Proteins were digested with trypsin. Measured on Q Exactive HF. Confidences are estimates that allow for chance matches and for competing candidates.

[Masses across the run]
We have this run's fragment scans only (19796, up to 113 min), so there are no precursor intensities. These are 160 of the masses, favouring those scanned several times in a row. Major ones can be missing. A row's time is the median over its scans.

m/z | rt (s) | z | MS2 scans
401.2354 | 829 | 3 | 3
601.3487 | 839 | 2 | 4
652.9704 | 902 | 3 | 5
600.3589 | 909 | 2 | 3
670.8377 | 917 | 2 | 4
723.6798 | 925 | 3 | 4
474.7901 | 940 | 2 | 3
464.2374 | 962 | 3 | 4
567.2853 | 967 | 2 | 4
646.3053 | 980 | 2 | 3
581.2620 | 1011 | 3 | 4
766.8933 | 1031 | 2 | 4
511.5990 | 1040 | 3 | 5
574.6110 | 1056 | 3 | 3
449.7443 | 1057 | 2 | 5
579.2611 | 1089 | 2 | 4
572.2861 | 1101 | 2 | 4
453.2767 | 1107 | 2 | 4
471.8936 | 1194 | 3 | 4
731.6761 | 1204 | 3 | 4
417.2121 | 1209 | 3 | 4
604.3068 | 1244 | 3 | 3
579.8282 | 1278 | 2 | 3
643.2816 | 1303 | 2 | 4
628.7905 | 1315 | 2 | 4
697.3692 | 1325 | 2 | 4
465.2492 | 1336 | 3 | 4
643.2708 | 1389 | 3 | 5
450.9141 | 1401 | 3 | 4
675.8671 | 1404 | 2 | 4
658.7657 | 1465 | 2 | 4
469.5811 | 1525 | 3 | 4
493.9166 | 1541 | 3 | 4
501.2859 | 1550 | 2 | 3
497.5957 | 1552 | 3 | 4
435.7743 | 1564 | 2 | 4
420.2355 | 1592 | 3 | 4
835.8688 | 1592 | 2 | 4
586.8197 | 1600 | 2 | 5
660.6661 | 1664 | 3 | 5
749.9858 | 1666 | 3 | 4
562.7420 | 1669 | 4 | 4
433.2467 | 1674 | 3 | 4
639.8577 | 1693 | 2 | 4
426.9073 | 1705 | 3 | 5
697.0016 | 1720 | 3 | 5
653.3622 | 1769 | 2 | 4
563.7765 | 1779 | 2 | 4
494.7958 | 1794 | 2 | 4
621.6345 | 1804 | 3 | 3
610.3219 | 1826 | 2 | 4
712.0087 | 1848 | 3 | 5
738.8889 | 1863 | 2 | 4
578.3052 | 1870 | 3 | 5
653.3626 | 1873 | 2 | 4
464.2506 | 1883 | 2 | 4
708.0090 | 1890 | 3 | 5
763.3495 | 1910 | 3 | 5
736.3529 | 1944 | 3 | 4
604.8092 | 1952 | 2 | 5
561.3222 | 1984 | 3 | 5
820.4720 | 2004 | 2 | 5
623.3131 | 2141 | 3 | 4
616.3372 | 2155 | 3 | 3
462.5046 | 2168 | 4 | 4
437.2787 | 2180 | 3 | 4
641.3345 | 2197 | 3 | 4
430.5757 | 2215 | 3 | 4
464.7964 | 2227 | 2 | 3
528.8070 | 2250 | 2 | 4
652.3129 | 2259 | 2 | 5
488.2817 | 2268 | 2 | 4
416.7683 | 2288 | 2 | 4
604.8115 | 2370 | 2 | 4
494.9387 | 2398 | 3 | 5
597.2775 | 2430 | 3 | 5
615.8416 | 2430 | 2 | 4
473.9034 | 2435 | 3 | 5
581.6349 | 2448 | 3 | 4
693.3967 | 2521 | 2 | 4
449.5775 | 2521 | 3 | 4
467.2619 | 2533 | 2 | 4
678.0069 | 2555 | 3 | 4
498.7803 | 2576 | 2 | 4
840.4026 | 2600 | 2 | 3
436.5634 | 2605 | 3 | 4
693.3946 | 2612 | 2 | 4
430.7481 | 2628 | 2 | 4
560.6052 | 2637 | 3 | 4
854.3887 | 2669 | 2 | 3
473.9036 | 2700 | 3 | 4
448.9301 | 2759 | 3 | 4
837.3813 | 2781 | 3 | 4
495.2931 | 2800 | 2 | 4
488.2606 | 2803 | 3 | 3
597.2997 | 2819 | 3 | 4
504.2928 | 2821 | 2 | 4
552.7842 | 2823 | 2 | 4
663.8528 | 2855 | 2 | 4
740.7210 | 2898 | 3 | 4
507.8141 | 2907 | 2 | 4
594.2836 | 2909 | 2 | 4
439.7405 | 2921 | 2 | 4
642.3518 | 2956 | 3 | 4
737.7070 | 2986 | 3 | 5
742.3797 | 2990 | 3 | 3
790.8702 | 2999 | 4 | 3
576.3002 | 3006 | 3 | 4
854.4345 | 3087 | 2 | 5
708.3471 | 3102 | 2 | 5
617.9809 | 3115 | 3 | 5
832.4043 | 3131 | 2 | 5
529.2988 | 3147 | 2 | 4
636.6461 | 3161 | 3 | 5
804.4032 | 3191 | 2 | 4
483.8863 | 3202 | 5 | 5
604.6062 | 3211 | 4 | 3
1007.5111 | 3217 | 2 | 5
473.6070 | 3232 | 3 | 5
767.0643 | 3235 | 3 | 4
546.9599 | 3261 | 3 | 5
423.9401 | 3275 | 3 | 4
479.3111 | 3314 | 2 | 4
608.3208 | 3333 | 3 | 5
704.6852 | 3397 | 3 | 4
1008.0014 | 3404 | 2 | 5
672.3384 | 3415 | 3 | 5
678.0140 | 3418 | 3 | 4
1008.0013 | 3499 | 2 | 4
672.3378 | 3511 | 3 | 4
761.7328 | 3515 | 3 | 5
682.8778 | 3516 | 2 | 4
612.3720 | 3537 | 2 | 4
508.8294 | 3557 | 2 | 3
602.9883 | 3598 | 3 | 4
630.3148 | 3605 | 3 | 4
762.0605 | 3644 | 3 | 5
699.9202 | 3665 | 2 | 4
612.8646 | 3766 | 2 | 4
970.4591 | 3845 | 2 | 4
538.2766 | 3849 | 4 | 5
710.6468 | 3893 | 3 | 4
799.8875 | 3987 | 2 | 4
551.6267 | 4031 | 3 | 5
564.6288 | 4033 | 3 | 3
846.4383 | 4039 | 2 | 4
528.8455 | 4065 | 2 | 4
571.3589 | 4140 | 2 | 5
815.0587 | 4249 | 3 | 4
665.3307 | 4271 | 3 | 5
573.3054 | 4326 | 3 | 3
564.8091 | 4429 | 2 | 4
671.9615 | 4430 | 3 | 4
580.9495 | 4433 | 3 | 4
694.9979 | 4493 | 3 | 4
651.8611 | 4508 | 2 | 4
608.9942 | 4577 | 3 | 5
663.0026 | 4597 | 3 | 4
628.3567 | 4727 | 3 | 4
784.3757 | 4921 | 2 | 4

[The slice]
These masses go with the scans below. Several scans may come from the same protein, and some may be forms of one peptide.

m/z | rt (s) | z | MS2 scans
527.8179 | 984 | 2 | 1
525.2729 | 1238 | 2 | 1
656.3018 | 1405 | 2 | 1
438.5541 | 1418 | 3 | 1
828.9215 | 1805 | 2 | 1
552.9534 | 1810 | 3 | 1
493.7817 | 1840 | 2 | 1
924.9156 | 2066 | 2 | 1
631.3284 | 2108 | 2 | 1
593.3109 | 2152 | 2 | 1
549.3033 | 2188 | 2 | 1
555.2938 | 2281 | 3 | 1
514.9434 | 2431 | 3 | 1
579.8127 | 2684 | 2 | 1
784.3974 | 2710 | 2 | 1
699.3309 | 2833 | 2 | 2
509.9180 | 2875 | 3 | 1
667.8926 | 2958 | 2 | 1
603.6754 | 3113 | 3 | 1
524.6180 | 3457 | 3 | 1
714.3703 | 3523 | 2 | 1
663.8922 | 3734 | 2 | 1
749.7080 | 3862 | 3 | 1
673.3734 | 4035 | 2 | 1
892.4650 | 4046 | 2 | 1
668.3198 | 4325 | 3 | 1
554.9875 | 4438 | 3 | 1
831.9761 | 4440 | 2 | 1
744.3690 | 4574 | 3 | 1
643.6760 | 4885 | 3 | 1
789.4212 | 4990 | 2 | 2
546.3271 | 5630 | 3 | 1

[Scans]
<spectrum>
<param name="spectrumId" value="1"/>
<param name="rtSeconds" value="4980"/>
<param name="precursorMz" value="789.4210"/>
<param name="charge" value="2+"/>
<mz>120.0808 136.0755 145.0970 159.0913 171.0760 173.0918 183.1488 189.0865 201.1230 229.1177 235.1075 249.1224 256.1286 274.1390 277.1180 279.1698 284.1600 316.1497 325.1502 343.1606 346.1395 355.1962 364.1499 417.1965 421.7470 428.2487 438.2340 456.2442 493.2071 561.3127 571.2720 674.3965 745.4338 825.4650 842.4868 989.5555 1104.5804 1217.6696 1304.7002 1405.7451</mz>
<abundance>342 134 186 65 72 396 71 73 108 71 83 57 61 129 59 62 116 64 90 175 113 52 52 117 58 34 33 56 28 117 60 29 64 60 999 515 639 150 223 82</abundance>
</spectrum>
Ions assigned: imm F at 120.0808, a2 at 145.0970, imm W at 159.0913, int(TS-18) at 171.0760, b2 at 173.0918, int(TS) at 189.0865, int(SL) at 201.1230, int(LD) at 229.1177, b3-18 at 256.1286, b3 at 274.1390, int(SLD) at 316.1497, b4-18 at 343.1606, int(TSLD) at 417.1965, y7^2+ at 421.7470, b5-18 at 456.2442, y4 at 561.3127, b6-18 at 571.2720, y5 at 674.3965, y6 at 745.4338, y7-17 at 825.4650, y7 at 842.4868, y8 at 989.5555, y9 at 1104.5804, y10 at 1217.6696, y11 at 1304.7002, y12 at 1405.7451
Proposed peptides:
1. TATSLDFPALSWLR, probability 99%

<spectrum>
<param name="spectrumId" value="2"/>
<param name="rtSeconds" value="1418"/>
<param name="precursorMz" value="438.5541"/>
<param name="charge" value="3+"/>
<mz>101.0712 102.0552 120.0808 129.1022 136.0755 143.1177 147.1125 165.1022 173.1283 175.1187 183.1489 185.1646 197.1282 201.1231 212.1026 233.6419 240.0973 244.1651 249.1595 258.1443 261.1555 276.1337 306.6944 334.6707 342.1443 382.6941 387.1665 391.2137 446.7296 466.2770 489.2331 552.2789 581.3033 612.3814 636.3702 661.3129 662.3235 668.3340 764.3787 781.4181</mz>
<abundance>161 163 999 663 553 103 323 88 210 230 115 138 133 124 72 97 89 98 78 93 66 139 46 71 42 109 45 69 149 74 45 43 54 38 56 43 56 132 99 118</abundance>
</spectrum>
Ions assigned: imm Q at 101.0712, a1 at 102.0552, imm F at 120.0808, imm Y at 136.0755, int(LS-28) at 173.1283, y1 at 175.1187, int(LS) at 201.1231, y3^2+ at 233.6419, b2-18 at 240.0973, int(QF) at 276.1337, y5^2+ at 334.6707, b3-18 at 387.1665, y6^2+ at 391.2137, y7-17^2+ at 446.7296, y3 at 466.2770, y4 at 581.3033, y5 at 668.3340, y6 at 781.4181
Proposed peptides:
1. EQFQLSDYKR, probability 99%

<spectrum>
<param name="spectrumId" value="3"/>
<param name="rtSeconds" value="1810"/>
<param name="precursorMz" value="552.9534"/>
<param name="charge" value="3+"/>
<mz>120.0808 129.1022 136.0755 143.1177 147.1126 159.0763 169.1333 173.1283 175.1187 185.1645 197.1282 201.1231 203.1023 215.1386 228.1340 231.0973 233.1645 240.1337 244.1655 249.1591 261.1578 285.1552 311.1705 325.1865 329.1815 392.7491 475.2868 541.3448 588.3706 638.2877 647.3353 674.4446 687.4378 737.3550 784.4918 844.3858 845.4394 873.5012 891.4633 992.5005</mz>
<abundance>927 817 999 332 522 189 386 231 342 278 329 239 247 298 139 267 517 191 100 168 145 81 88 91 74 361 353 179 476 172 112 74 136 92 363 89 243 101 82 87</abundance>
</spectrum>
Ions assigned: y1-18 at 129.1022, y1 at 147.1126, b2 at 159.0763, y4-17^2+ at 201.1231, b3-18 at 240.1337, int(GATV) at 329.1815, y8^2+ at 392.7491, y5 at 475.2868, y6 at 588.3706, y7 at 687.4378, y8 at 784.4918
Proposed peptides:
1. GTVNDEAGEPVIGATVK, probability 90%

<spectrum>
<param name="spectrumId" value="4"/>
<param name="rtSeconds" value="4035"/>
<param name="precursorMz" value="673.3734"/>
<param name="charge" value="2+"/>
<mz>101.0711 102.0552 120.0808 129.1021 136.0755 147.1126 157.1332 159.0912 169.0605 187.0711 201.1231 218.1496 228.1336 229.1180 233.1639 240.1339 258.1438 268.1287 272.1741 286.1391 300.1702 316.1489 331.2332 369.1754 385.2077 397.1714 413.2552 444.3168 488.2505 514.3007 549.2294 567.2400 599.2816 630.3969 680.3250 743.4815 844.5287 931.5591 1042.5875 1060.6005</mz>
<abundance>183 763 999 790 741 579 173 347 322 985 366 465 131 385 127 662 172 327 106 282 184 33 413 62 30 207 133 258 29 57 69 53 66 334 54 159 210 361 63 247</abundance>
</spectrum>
Ions assigned: a1 at 102.0552, y1-18 at 129.1021, y1 at 147.1126, imm W at 159.0912, b2-18 at 169.0605, b2 at 187.0711, y2-17 at 201.1231, y2 at 218.1496, int(VE) at 229.1180, a3 at 258.1438, b3-18 at 268.1287, int(IW-28) at 272.1741, b3 at 286.1391, int(IW) at 300.1702, int(VES) at 316.1489, y3 at 331.2332, b4-18 at 397.1714, int(IWL) at 413.2552, y4 at 444.3168, int(STIW) at 488.2505, int(TIWL) at 514.3007, y5 at 630.3969, y6 at 743.4815, y7 at 844.5287, y8 at 931.5591, y9-18 at 1042.5875, y9 at 1060.6005
Proposed peptides:
1. EGVESTIWLLAK, probability 99%

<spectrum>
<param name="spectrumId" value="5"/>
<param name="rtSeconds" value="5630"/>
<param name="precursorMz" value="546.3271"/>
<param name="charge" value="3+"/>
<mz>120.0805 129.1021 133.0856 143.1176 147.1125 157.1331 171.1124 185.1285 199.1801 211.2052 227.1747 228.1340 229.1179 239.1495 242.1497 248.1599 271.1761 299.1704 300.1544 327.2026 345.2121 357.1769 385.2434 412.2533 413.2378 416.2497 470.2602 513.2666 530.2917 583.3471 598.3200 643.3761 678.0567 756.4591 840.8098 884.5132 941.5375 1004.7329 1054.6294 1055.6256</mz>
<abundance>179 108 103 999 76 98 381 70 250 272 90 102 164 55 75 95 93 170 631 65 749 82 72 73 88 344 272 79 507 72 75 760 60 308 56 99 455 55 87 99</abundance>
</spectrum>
Ions assigned: y1-18 at 129.1021, a2 at 143.1176, y1 at 147.1125, int(AI-28) at 157.1331, b2 at 171.1124, int(AI) at 185.1285, int(II-28) at 199.1801, int(II) at 227.1747, int(LN) at 228.1340, int(ID) at 229.1179, int(GAI) at 242.1497, y2 at 248.1599, int(LNA) at 299.1704, int(IDA) at 300.1544, y3-18 at 327.2026, y3 at 345.2121, int(AILN) at 412.2533, int(IIDA) at 413.2378, y4 at 416.2497, b5 at 470.2602, y5-17 at 513.2666, y5 at 530.2917, b6 at 583.3471, y6 at 643.3761, y7 at 756.4591, y9 at 884.5132, y10 at 941.5375, y11 at 1054.6294, y11 isotope at 1055.6256
Proposed peptides:
1. GIIDAILGGAILNAPTK, probability 99%

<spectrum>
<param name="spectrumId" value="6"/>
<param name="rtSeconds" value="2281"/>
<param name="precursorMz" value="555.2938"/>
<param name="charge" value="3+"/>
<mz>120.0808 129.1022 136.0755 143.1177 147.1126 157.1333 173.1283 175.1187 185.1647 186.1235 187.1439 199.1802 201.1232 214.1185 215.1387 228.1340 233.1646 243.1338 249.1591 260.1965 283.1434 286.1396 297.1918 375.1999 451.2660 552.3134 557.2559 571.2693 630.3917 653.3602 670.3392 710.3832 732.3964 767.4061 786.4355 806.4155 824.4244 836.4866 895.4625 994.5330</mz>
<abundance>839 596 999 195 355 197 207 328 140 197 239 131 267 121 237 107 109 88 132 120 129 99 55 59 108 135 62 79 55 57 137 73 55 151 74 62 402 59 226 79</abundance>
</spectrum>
Ions assigned: imm Y at 136.0755, y1 at 175.1187, int(VAG) at 228.1340, int(EGV) at 286.1396, y7-18^2+ at 375.1999, y3 at 451.2660, y4 at 552.3134, b6 at 571.2693, y5 at 653.3602, b7 at 670.3392, y6 at 710.3832, y7 at 767.4061, y8-18 at 806.4155, y8 at 824.4244, y9 at 895.4625, y10 at 994.5330
Proposed peptides:
1. AAIEEGVVAGGGTTYIR, probability 99%

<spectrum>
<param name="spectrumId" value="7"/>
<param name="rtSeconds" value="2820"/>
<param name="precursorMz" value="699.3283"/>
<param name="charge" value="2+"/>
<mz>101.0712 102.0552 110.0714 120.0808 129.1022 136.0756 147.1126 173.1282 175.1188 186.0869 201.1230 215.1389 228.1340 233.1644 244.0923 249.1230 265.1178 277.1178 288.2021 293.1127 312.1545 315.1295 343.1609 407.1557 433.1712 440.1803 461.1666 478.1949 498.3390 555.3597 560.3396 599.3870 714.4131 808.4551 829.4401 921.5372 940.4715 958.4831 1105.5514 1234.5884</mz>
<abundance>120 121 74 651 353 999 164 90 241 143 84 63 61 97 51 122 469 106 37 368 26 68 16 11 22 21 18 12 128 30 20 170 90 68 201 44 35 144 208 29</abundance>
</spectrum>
Ions assigned: imm E at 102.0552, imm F at 120.0808, imm Y at 136.0756, y1 at 175.1188, int(EF-28) at 249.1230, a2 at 265.1178, int(EF) at 277.1178, y2 at 288.2021, b2 at 293.1127, b3 at 440.1803, y4 at 498.3390, y5 at 599.3870, y6 at 714.4131, y7 at 829.4401, y8-18 at 940.4715, y8 at 958.4831, y9 at 1105.5514, y10 at 1234.5884
Proposed peptides:
1. YEFEDDTPIIR, probability 99%

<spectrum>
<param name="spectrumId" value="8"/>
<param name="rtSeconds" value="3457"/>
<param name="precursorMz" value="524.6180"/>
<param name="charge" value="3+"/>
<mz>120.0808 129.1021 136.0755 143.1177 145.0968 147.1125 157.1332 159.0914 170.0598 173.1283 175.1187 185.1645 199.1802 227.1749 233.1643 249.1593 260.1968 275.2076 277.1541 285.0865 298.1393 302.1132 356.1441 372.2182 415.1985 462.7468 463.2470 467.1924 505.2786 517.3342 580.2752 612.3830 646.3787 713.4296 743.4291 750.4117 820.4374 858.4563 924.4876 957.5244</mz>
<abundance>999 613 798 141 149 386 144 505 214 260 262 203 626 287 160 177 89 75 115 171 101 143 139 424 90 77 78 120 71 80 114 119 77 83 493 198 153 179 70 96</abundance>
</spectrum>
Ions assigned: y1-18 at 129.1021, y1 at 147.1125, imm W at 159.0914, y2 at 275.2076, b2 at 302.1132, int(PEE) at 356.1441, y6^2+ at 372.2182, b3 at 415.1985, y4 at 517.3342, y5 at 646.3787, y6 at 743.4291, y7 at 858.4563, y8 at 957.5244
Proposed peptides:
1. WDLSLVDPEELKK, probability 99%

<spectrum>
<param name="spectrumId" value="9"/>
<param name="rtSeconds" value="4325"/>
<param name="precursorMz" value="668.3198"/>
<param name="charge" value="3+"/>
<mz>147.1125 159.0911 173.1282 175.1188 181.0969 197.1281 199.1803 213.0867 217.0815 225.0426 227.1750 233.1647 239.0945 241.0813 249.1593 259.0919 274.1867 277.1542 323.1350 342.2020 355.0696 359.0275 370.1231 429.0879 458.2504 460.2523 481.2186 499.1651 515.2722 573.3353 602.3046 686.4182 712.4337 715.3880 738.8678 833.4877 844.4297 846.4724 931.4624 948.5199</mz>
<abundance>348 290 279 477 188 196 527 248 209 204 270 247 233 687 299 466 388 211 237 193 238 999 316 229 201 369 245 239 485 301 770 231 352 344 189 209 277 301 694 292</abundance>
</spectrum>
Ions assigned: imm W at 159.0911, y1 at 175.1188, y2 at 274.1867, b3-18 at 323.1350, y4 at 460.2523, y5 at 573.3353, y6 at 686.4182, y7 at 833.4877, y8 at 948.5199
Proposed peptides:
1. EPNWENFHDFLLGEVR picked at isotope +1, probability 75%
2. EPNWEN(deam)FHDFLLGEVR, probability 15%
The 1 Da shift has two readings: isotope or deamidation.

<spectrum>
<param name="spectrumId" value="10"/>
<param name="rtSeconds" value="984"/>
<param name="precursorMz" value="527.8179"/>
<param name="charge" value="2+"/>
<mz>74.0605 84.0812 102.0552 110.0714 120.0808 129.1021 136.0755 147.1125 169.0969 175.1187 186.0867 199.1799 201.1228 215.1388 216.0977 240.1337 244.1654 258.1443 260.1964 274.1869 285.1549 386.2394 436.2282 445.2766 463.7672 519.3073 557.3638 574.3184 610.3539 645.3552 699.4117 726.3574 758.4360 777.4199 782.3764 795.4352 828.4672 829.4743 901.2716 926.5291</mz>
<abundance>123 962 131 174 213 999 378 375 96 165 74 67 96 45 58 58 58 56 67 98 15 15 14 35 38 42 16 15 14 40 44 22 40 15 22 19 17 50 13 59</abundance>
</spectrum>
Ions assigned: imm K-17 at 84.0812, imm E at 102.0552, y1-18 at 129.1021, y1 at 147.1125, y2 at 260.1964, y4 at 445.2766, y9^2+ at 463.7672, prec-17^2+ at 519.3073, y5 at 574.3184, b6 at 610.3539, y6 at 645.3552, y7 at 758.4360, b8-18 at 777.4199, b8 at 795.4352, y8 at 829.4743, y9 at 926.5291
Proposed peptides:
1. KPAIAEANIK, probability 99%

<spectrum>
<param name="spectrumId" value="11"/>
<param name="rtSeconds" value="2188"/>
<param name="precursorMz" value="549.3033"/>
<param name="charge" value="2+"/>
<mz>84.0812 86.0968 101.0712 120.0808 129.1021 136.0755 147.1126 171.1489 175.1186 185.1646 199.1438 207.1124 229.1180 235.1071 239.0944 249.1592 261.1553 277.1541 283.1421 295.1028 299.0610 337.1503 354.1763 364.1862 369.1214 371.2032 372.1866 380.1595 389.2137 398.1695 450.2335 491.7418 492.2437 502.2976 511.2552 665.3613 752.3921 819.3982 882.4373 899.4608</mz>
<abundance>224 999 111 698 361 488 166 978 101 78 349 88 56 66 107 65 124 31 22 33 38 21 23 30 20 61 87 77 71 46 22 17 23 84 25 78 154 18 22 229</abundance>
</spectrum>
Ions assigned: imm K-17 at 84.0812, imm L/I at 86.0968, imm Q at 101.0712, imm F at 120.0808, y1-18 at 129.1021, imm Y at 136.0755, y1 at 147.1126, a2 at 171.1489, b2 at 199.1438, int(FS-28) at 207.1124, int(FS) at 235.1071, int(YL-28) at 249.1592, y2 at 261.1553, int(YL) at 277.1541, int(SYL) at 364.1862, y3-18 at 371.2032, y3-17 at 372.1866, int(FSY-18) at 380.1595, y3 at 389.2137, int(FSY) at 398.1695, y7^2+ at 450.2335, int(SYLQ) at 492.2437, y4 at 502.2976, int(FSYL) at 511.2552, y5 at 665.3613, y6 at 752.3921, y7-17 at 882.4373, y7 at 899.4608
Proposed peptides:
1. VVFSYLQNK, probability 99%

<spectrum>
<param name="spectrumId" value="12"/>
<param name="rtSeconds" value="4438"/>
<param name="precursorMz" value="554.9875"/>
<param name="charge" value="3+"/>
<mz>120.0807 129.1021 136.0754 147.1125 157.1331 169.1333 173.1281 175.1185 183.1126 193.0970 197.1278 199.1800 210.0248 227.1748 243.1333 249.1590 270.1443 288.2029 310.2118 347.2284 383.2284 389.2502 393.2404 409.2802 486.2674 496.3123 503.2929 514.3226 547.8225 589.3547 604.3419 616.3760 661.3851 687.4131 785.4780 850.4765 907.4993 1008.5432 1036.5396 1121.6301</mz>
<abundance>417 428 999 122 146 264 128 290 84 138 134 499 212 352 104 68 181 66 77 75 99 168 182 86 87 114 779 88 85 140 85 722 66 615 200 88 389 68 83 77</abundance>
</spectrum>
Ions assigned: imm Y at 136.0754, y1 at 175.1185, a2 at 199.1800, b2 at 227.1748, int(LE) at 243.1333, y2 at 288.2029, y3 at 389.2502, b4-18 at 409.2802, y4-17 at 486.2674, b5-18 at 496.3123, y4 at 503.2929, b5 at 514.3226, y5 at 616.3760, y6 at 687.4131, y7 at 850.4765, y8 at 907.4993, y9 at 1036.5396
Proposed peptides:
1. ILLSSLEGYAINTIR, probability 99%

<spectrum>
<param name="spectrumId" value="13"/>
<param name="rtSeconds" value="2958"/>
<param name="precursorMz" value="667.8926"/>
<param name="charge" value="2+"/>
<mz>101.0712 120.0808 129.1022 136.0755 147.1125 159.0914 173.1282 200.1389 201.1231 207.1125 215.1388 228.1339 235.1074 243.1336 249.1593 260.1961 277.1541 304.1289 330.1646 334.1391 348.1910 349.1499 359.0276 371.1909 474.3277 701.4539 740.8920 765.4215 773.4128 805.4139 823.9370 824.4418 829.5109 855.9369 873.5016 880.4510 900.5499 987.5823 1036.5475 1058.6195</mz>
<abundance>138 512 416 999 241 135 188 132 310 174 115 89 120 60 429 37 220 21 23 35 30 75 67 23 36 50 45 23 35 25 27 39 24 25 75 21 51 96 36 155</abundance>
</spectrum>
Ions assigned: imm Q at 101.0712, y1-18 at 129.1022, imm Y at 136.0755, y1 at 147.1125, int(NL-28) at 200.1389, int(YA-28) at 207.1125, int(LT) at 215.1388, int(NL) at 228.1339, int(YA) at 235.1074, a2 at 249.1593, y2 at 260.1961, b2 at 277.1541, b3 at 348.1910, y4 at 474.3277, y6 at 701.4539, y7 at 829.5109, y8 at 900.5499, y9 at 987.5823, y10 at 1058.6195
Proposed peptides:
1. LYASAQNLLTIK, probability 90%

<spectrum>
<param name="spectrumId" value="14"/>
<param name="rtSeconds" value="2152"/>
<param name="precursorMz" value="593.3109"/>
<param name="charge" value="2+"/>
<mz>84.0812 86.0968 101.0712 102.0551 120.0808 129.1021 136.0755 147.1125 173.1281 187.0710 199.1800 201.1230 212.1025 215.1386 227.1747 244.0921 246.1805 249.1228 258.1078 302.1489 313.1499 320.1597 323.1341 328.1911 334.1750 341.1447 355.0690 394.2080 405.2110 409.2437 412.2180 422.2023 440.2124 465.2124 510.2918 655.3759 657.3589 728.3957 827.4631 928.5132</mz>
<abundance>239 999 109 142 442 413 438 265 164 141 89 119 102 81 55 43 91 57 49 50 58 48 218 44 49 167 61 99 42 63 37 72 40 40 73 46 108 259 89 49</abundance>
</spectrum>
Ions assigned: imm K-17 at 84.0812, a1 at 102.0551, imm F at 120.0808, y1-18 at 129.1021, imm Y at 136.0755, y1 at 147.1125, int(TV-28) at 173.1281, b2 at 187.0710, int(TV) at 201.1230, y2 at 246.1805, int(FT) at 249.1228, b3 at 258.1078, int(AFT-18) at 302.1489, int(AFT) at 320.1597, b4-18 at 341.1447, y3 at 409.2437, b5-18 at 440.2124, y4 at 510.2918, y5 at 657.3589, y6 at 728.3957, y7 at 827.4631, y8 at 928.5132
Proposed peptides:
1. EGATVAFTYVK, probability 99%

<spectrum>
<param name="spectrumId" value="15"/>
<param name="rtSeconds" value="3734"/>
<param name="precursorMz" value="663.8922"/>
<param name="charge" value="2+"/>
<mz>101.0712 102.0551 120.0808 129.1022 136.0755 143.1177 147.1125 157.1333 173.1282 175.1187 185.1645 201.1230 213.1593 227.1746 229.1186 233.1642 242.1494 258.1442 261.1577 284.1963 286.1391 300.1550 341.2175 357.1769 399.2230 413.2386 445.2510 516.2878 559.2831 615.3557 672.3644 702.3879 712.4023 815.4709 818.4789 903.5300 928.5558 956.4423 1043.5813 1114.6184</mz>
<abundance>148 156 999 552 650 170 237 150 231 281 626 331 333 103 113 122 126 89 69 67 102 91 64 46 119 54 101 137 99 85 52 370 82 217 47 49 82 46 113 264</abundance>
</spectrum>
Ions assigned: y1 at 175.1187, a2 at 185.1645, b2 at 213.1593, int(SVA) at 258.1442, b3 at 284.1963, int(VAD) at 286.1391, int(ADL) at 300.1550, b4 at 399.2230, int(ADLL) at 413.2386, y4 at 445.2510, y5 at 516.2878, y6 at 615.3557, y7 at 702.3879, y8 at 815.4709, y9 at 928.5558, y10 at 1043.5813, y11 at 1114.6184
Proposed peptides:
1. LVADLLSVAGVNR, probability 99%

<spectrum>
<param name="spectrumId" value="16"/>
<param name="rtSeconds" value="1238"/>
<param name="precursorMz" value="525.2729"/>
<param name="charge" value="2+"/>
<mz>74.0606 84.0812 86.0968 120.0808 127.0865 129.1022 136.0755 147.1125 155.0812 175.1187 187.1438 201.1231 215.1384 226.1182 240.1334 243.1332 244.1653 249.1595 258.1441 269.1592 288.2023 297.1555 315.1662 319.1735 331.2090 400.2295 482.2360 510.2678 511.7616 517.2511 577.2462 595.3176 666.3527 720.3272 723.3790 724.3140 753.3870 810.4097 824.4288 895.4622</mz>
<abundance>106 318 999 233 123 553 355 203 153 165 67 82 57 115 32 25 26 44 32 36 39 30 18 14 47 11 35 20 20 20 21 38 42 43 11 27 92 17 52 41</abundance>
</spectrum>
Ions assigned: imm L/I at 86.0968, a2 at 127.0865, imm Y at 136.0755, b2 at 155.0812, y1 at 175.1187, b3 at 226.1182, int(PAA) at 240.1334, a4 at 269.1592, b4 at 297.1555, y3 at 319.1735, y4 at 482.2360, y5 at 595.3176, y6 at 666.3527, y7 at 753.3870, y8 at 824.4288, y9 at 895.4622
Proposed peptides:
1. GPAASALYGSR, probability 99%

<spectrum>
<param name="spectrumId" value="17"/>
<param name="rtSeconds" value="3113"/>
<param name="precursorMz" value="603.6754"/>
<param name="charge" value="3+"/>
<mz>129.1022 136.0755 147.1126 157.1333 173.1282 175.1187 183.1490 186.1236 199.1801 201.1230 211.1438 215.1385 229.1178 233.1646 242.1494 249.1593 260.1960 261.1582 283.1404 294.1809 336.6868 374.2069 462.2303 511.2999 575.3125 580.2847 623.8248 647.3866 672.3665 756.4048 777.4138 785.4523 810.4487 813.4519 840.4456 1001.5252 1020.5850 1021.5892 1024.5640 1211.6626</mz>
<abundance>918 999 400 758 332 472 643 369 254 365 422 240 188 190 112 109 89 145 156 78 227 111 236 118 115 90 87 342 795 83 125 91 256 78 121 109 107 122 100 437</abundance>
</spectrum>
Ions assigned: a2 at 157.1333, y1 at 175.1187, y6^2+ at 336.6868, y4 at 462.2303, y5 at 575.3125, y6 at 672.3665, y14^2+ at 756.4048, y7 at 785.4523, y9 at 1001.5252, b10 at 1024.5640, y11 at 1211.6626
Proposed peptides:
1. ALIDGKPLSELPLSAER, probability 99%

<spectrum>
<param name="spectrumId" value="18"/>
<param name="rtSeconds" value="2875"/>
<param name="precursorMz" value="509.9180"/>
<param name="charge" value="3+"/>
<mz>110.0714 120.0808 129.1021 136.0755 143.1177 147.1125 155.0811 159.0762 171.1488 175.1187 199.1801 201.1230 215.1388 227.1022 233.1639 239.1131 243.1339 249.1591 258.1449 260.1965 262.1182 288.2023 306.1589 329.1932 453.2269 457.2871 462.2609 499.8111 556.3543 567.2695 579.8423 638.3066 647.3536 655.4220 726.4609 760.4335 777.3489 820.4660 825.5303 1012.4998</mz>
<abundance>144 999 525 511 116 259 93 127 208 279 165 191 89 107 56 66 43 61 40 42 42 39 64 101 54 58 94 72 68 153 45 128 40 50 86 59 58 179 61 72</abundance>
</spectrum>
Ions assigned: imm F at 120.0808, b2 at 159.0762, y1 at 175.1187, y2 at 306.1589, y3 at 453.2269, y4 at 567.2695, y5 at 638.3066, b7 at 777.3489, y8 at 1012.4998
Proposed peptides:
1. SANDKFNLANFMR, probability 99%

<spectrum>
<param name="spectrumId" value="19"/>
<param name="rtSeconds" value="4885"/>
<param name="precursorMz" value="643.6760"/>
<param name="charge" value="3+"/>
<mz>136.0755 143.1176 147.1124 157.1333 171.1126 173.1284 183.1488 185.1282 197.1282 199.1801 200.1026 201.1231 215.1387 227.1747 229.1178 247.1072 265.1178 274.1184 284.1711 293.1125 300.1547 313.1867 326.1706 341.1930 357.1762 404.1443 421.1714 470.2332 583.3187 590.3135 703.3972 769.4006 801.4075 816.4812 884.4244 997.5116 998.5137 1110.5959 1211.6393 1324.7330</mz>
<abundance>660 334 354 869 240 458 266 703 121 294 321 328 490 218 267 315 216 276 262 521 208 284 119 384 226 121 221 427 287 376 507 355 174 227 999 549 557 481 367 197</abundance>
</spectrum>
Ions assigned: imm Y at 136.0755, y1 at 147.1124, a2 at 157.1333, b2 at 185.1282, int(LT-18) at 197.1282, int(LL-28) at 199.1801, int(AQ) at 200.1026, int(LD-28) at 201.1231, int(LT) at 215.1387, int(LL) at 227.1747, int(LD) at 229.1178, int(YE-28) at 265.1178, y2 at 284.1711, int(YE) at 293.1125, int(IEG) at 300.1547, b3 at 313.1867, y3 at 341.1930, int(QYE) at 421.1714, y4 at 470.2332, y5 at 583.3187, y6 at 769.4006, b7-18 at 801.4075, y7 at 884.4244, y8 at 997.5116, y8 isotope at 998.5137, y9 at 1110.5959, y10 at 1211.6393, y11 at 1324.7330
Proposed peptides:
1. LAQYELTLLDWIEGHK, probability 75%

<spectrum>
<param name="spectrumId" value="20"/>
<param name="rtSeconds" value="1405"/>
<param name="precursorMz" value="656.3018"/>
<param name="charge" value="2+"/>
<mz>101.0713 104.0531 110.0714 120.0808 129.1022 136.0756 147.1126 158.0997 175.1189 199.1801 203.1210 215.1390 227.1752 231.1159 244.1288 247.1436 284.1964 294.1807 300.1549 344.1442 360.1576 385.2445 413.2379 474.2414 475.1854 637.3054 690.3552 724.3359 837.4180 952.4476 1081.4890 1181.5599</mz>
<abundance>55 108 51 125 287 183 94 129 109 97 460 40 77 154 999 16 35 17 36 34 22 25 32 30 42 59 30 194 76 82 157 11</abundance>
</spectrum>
Ions assigned: imm M at 104.0531, imm Y at 136.0756, y1 at 175.1189, a2 at 203.1210, b2 at 231.1159, int(VED) at 344.1442, b3 at 360.1576, y4 at 474.2414, b4 at 475.1854, y5 at 637.3054, y6 at 724.3359, y7 at 837.4180, y8 at 952.4476, y9 at 1081.4890
Proposed peptides:
1. MVEDISYNNAR, probability 99%

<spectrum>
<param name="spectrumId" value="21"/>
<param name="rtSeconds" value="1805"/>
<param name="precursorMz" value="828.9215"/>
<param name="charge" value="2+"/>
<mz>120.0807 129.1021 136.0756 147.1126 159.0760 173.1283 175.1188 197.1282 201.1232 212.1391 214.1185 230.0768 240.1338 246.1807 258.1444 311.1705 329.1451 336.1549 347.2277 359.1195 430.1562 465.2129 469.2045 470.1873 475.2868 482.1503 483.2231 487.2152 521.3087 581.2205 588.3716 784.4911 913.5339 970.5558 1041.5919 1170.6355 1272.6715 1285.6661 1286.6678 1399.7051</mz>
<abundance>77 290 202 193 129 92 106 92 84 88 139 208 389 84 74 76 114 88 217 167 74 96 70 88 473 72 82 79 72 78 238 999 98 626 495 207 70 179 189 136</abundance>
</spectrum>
Same neutral mass as scan 3, at another charge and at about the same time. Recurring here: that scan's b2, y1, y5, y6 and y8.
Ions assigned: y1-18 at 129.1021, y1 at 147.1126, b2 at 159.0760, int(TV-28) at 173.1283, int(PV) at 197.1282, int(TV) at 201.1232, int(VN) at 214.1185, int(ND) at 230.0768, b3-18 at 240.1338, y2 at 246.1807, b3 at 258.1444, int(VND) at 329.1451, y3 at 347.2277, int(NDE) at 359.1195, int(NDEA) at 430.1562, b5-18 at 469.2045, b5-17 at 470.1873, y5 at 475.2868, b5 at 487.2152, y6 at 588.3716, y8 at 784.4911, y9 at 913.5339, y10 at 970.5558, y11 at 1041.5919, y12 at 1170.6355, y13 at 1285.6661, y13 isotope at 1286.6678, y14 at 1399.7051
Proposed peptides:
1. GTVNDEAGEPVIGATVK, probability 90%

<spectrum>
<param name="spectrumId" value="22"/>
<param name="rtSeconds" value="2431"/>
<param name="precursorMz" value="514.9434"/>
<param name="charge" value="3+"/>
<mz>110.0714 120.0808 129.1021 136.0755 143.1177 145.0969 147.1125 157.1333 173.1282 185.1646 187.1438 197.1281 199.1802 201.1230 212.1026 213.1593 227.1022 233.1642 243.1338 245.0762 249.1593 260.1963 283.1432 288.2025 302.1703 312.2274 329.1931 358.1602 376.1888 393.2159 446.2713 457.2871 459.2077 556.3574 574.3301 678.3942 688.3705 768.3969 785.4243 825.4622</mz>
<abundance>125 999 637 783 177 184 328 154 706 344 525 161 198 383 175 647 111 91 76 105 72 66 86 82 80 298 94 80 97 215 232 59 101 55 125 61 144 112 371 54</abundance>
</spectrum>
Ions assigned: a2 at 173.1282, b2 at 201.1230, y2 at 288.2025, b3 at 302.1703, int(LED) at 358.1602, y7^2+ at 393.2159, y4 at 446.2713, int(TLED) at 459.2077, y5 at 574.3301, y6 at 688.3705, y7-17 at 768.3969, y7 at 785.4243
Proposed peptides:
1. SLTLEDVPNQGTIR, probability 99%

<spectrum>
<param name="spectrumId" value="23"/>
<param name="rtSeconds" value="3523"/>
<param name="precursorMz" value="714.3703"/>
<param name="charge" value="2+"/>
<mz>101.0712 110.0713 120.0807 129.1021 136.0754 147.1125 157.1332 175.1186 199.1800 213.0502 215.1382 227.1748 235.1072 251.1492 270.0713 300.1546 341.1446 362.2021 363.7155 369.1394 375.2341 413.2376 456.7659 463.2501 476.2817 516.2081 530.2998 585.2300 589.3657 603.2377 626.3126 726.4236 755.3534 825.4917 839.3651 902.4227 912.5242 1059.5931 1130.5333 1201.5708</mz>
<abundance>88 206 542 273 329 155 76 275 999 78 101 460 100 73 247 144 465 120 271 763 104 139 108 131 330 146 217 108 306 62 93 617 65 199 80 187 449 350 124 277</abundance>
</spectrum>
Ions assigned: imm Q at 101.0712, imm F at 120.0807, y1-18 at 129.1021, imm Y at 136.0754, y1 at 147.1125, a2 at 199.1800, b2 at 227.1748, int(IAD) at 300.1546, y3 at 362.2021, b4 at 413.2376, y4 at 463.2501, y5 at 626.3126, y6 at 755.3534, y7 at 902.4227, y9 at 1130.5333, y10 at 1201.5708
Proposed peptides:
1. IIADIFEYTSQK, probability 90%

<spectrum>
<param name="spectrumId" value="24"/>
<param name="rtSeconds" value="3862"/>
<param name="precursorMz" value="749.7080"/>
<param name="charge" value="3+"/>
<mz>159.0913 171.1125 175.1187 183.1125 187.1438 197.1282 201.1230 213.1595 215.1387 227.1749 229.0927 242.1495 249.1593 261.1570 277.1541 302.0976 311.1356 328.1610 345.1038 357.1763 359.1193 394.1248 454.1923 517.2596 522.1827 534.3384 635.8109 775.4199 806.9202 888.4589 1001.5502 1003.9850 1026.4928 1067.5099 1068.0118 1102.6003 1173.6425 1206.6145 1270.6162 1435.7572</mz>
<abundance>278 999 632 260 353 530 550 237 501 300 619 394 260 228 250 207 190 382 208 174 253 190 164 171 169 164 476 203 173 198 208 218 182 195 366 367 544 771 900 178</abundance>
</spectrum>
Ions assigned: b2 at 171.1125, y1 at 175.1187, b3 at 242.1495, int(ADD) at 302.0976, b4 at 357.1763, int(GADD) at 359.1193, int(DDY) at 394.1248, b5-18 at 454.1923, y4 at 534.3384, y10^2+ at 635.8109, y13^2+ at 806.9202, y14^2+ at 888.4589, y8 at 1026.4928, y18^2+ at 1067.5099, y18^2+ isotope at 1068.0118, y10-64 at 1206.6145, y10 at 1270.6162, y12-64 at 1435.7572
Proposed peptides:
1. LGADDYITKPFSM(ox)EELVFR, probability 99%

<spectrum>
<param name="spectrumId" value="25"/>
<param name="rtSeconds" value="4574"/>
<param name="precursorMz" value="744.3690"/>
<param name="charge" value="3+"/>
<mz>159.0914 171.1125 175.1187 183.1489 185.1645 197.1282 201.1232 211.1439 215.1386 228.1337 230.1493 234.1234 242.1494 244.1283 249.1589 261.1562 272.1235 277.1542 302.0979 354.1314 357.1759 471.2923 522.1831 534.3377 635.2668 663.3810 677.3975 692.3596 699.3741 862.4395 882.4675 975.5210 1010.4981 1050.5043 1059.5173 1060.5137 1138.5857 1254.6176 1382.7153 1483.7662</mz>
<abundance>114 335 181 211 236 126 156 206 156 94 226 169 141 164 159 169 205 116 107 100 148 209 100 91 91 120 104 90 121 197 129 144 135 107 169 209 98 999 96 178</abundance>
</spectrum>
Compared with scan 24, this peptide measures about 16.02 Da lighter. The peaks in common include that scan's b2, b3, b4, y1 and y4. Shifted by that mass, divided by the ion's charge: that scan's y8 to 1010.4981, y10 to 1254.6176, y18^2+ to 1059.5173.
Ions assigned: b2 at 171.1125, y1 at 175.1187, int(IT-18) at 197.1282, int(IT) at 215.1386, int(TK) at 230.1493, b3 at 242.1494, int(YI-28) at 249.1589, int(YI) at 277.1542, int(ADD) at 302.0979, b4 at 357.1759, y4 at 534.3377, b6 at 635.2668, y5 at 663.3810, y8 at 1010.4981, y18-18^2+ at 1050.5043, y18^2+ at 1059.5173, y10 at 1254.6176, y11 at 1382.7153, y12 at 1483.7662
Proposed peptides:
1. LGADDYITKPFSMEELVFR, probability 90%

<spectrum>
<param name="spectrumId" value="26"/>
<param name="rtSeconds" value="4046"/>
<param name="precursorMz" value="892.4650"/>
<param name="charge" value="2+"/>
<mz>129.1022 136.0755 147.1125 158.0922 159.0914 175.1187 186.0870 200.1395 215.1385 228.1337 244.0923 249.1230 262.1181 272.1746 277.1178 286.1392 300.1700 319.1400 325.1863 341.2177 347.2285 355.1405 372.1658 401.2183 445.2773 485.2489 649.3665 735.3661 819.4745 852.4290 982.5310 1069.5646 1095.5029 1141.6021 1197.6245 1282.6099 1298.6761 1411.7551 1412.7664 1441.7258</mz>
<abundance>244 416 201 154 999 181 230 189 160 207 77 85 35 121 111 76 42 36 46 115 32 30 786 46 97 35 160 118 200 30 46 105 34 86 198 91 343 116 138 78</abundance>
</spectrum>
Ions assigned: y1-18 at 129.1022, imm Y at 136.0755, y1 at 147.1125, a2 at 158.0922, imm W at 159.0914, b2 at 186.0870, y2-18 at 200.1395, int(IT) at 215.1385, int(NI) at 228.1337, int(FN) at 262.1181, int(WI-28) at 272.1746, int(WI) at 300.1700, int(GFN) at 319.1400, b3-17 at 355.1405, b3 at 372.1658, int(WIT) at 401.2183, y4 at 445.2773, b4 at 485.2489, y6 at 649.3665, y8 at 819.4745, y9 at 982.5310, y10 at 1069.5646, y12 at 1197.6245, y13 at 1298.6761, y14 at 1411.7551, y14 isotope at 1412.7664
Proposed peptides:
1. NAWITGASYGIGFNIAK picked at isotope +1, probability 99%

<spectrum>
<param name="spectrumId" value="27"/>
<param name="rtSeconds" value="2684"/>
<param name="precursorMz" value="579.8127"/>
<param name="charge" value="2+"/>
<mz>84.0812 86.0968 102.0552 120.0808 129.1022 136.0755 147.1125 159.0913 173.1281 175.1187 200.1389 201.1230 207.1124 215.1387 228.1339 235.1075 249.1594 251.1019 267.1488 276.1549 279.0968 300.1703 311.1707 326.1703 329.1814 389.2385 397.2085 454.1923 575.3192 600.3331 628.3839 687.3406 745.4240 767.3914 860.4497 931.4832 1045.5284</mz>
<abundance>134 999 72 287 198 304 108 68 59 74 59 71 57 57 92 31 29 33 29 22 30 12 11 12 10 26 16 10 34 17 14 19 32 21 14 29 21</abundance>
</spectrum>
Ions assigned: imm K-17 at 84.0812, imm L/I at 86.0968, imm E at 102.0552, y1-18 at 129.1022, y1 at 147.1125, imm W at 159.0913, a2 at 200.1389, b2 at 228.1339, y2 at 276.1549, int(IW) at 300.1703, y3 at 389.2385, b5-17 at 454.1923, y4 at 575.3192, y6 at 745.4240, y7 at 860.4497, y8 at 931.4832, y9 at 1045.5284
Proposed peptides:
1. INADGIWLEK, probability 99%

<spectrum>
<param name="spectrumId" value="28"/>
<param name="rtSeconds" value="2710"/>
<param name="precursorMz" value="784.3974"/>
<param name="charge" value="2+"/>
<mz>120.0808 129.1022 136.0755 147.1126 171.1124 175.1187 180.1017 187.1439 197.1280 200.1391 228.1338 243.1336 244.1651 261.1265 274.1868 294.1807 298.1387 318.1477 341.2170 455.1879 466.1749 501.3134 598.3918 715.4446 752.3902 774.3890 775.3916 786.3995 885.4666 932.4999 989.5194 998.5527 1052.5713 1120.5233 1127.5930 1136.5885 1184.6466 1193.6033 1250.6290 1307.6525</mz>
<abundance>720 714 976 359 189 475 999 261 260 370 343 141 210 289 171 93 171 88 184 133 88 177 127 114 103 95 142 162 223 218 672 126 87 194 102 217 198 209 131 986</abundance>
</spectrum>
Ions assigned: imm F at 120.0808, y1 at 175.1187, b2-64 at 197.1280, int(IN-28) at 200.1391, int(IN) at 228.1338, b2 at 261.1265, y2 at 274.1868, b3 at 318.1477, int(INL) at 341.2170, y4 at 501.3134, y6 at 715.4446, prec-64^2+ at 752.3902, y8 at 932.4999, y9 at 989.5194, y10 at 1136.5885, y11 at 1193.6033, y12 at 1250.6290, y13 at 1307.6525
Proposed peptides:
1. IM(ox)GGGFGGC(cam)TINLVR, probability 90%

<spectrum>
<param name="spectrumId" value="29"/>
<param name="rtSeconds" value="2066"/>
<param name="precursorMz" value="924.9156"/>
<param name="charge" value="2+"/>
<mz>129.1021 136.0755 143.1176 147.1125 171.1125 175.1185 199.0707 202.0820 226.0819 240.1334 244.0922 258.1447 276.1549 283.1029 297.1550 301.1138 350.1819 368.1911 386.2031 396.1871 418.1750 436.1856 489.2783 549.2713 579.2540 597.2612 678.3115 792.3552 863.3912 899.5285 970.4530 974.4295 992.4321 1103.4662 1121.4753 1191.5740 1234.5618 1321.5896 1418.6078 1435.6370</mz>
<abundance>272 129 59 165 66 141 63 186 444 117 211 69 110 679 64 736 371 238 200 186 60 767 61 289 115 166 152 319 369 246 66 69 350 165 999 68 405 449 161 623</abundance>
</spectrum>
Ions assigned: y1-18 at 129.1021, int(GI-28) at 143.1176, y1 at 147.1125, int(GI) at 171.1125, int(NS) at 202.0820, b2-18 at 226.0819, b2 at 244.0922, y2-18 at 258.1447, y2 at 276.1549, b3-18 at 283.1029, b3 at 301.1138, b4-18 at 396.1871, y3-18 at 418.1750, y3 at 436.1856, y4 at 549.2713, b6-18 at 597.2612, y5 at 678.3115, y6 at 792.3552, y7 at 863.3912, y8-18 at 974.4295, y8 at 992.4321, y9-18 at 1103.4662, y9 at 1121.4753, y10 at 1234.5618, y11 at 1321.5896, y12-17 at 1418.6078, y12 at 1435.6370
Proposed peptides:
1. ENGINSIEEANEIC(cam)EK, probability 99%

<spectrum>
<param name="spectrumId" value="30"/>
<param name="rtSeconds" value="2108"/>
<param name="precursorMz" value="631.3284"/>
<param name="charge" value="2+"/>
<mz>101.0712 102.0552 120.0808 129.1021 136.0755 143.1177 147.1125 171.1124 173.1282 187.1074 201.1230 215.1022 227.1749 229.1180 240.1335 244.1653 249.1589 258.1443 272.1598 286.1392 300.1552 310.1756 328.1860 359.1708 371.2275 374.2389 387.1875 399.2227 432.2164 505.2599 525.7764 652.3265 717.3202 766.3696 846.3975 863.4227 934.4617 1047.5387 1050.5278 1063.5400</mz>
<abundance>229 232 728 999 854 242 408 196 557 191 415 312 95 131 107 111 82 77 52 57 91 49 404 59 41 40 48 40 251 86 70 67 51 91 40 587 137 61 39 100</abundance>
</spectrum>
Ions assigned: imm Q at 101.0712, imm E at 102.0552, imm F at 120.0808, y1-18 at 129.1021, y1 at 147.1125, a2 at 187.1074, int(DL-28) at 201.1230, b2 at 215.1022, int(DL) at 229.1180, y2-18 at 258.1443, int(DLA) at 300.1552, b3-18 at 310.1756, b3 at 328.1860, int(PNF) at 359.1708, a4 at 371.2275, y3-17 at 387.1875, b4 at 399.2227, y7^2+ at 432.2164, y4 at 505.2599, y5 at 652.3265, int(PNFTQE) at 717.3202, y6 at 766.3696, y7-17 at 846.3975, y7 at 863.4227, y8 at 934.4617, y9 at 1047.5387
Proposed peptides:
1. VDLAPNFTQEK, probability 99%

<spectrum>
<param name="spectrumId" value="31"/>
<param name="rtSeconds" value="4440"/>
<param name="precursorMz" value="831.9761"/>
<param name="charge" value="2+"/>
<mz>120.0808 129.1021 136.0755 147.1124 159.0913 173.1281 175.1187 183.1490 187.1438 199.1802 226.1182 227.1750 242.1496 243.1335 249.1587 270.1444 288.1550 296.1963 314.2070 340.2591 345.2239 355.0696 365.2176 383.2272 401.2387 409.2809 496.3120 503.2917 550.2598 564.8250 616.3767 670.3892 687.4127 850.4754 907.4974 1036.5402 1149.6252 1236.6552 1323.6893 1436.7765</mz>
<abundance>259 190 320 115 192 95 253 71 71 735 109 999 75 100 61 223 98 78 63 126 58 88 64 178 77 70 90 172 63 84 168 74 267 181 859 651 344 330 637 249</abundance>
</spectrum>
Same neutral mass as scan 12, in a different charge state and at about the same time. Shared peaks include scan 12's b2, y1, y4, y5, y6, y7, y8 and y9.
Ions assigned: imm Y at 136.0755, y1 at 175.1187, a2 at 199.1802, b2 at 227.1750, int(LE) at 243.1335, int(LSS-18) at 270.1444, int(LSS) at 288.1550, int(LLS-18) at 296.1963, int(LLS) at 314.2070, b3 at 340.2591, int(LLSS) at 401.2387, b4-18 at 409.2809, b5-18 at 496.3120, y4 at 503.2917, y5 at 616.3767, y6-17 at 670.3892, y6 at 687.4127, y7 at 850.4754, y8 at 907.4974, y9 at 1036.5402, y10 at 1149.6252, y11 at 1236.6552, y12 at 1323.6893, y13 at 1436.7765
Proposed peptides:
1. ILLSSLEGYAINTIR, probability 99%

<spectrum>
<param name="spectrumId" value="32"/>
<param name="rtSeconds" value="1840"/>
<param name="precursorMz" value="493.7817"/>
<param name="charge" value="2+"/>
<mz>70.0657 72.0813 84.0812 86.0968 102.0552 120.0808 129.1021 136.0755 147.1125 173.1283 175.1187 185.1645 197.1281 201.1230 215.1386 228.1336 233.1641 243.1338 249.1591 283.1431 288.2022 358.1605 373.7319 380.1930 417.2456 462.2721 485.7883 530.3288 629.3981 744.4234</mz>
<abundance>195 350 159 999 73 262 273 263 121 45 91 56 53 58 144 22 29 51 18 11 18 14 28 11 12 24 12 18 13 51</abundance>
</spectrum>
Ions assigned: imm V at 72.0813, imm L/I at 86.0968, imm E at 102.0552, y1 at 175.1187, a2 at 215.1386, b2 at 243.1338, b3 at 358.1605, y3 at 417.2456, y4 at 530.3288, y5 at 629.3981, y6 at 744.4234
Proposed peptides:
1. LEDVIIER, probability 85%

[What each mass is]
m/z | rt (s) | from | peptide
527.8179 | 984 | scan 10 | KPAIAEANIK
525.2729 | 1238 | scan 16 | GPAASALYGSR
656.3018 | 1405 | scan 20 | MVEDISYNNAR
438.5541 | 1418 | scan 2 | EQFQLSDYKR
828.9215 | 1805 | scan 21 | GTVNDEAGEPVIGATVK
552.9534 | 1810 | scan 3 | GTVNDEAGEPVIGATVK
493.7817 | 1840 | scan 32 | LEDVIIER
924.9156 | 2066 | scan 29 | ENGINSIEEANEIC(cam)EK
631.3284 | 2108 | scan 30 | VDLAPNFTQEK
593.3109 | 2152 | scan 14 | EGATVAFTYVK
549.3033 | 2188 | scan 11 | VVFSYLQNK
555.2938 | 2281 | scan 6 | AAIEEGVVAGGGTTYIR
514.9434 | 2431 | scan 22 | SLTLEDVPNQGTIR
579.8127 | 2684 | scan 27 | INADGIWLEK
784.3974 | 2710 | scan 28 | IM(ox)GGGFGGC(cam)TINLVR
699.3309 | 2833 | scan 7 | YEFEDDTPIIR
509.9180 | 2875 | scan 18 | SANDKFNLANFMR
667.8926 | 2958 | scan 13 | LYASAQNLLTIK
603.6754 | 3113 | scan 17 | ALIDGKPLSELPLSAER
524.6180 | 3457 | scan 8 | WDLSLVDPEELKK
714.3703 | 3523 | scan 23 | IIADIFEYTSQK
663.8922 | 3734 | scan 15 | LVADLLSVAGVNR
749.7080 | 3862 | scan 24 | LGADDYITKPFSM(ox)EELVFR
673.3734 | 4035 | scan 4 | EGVESTIWLLAK
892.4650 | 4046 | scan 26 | NAWITGASYGIGFNIAK picked at isotope +1
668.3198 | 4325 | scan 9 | EPNWENFHDFLLGEVR picked at isotope +1 (uncertain)
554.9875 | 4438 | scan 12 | ILLSSLEGYAINTIR
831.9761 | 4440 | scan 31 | ILLSSLEGYAINTIR
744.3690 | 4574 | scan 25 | LGADDYITKPFSMEELVFR
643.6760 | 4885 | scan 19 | LAQYELTLLDWIEGHK (uncertain)
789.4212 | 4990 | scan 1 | TATSLDFPALSWLR
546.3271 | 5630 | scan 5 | GIIDAILGGAILNAPTK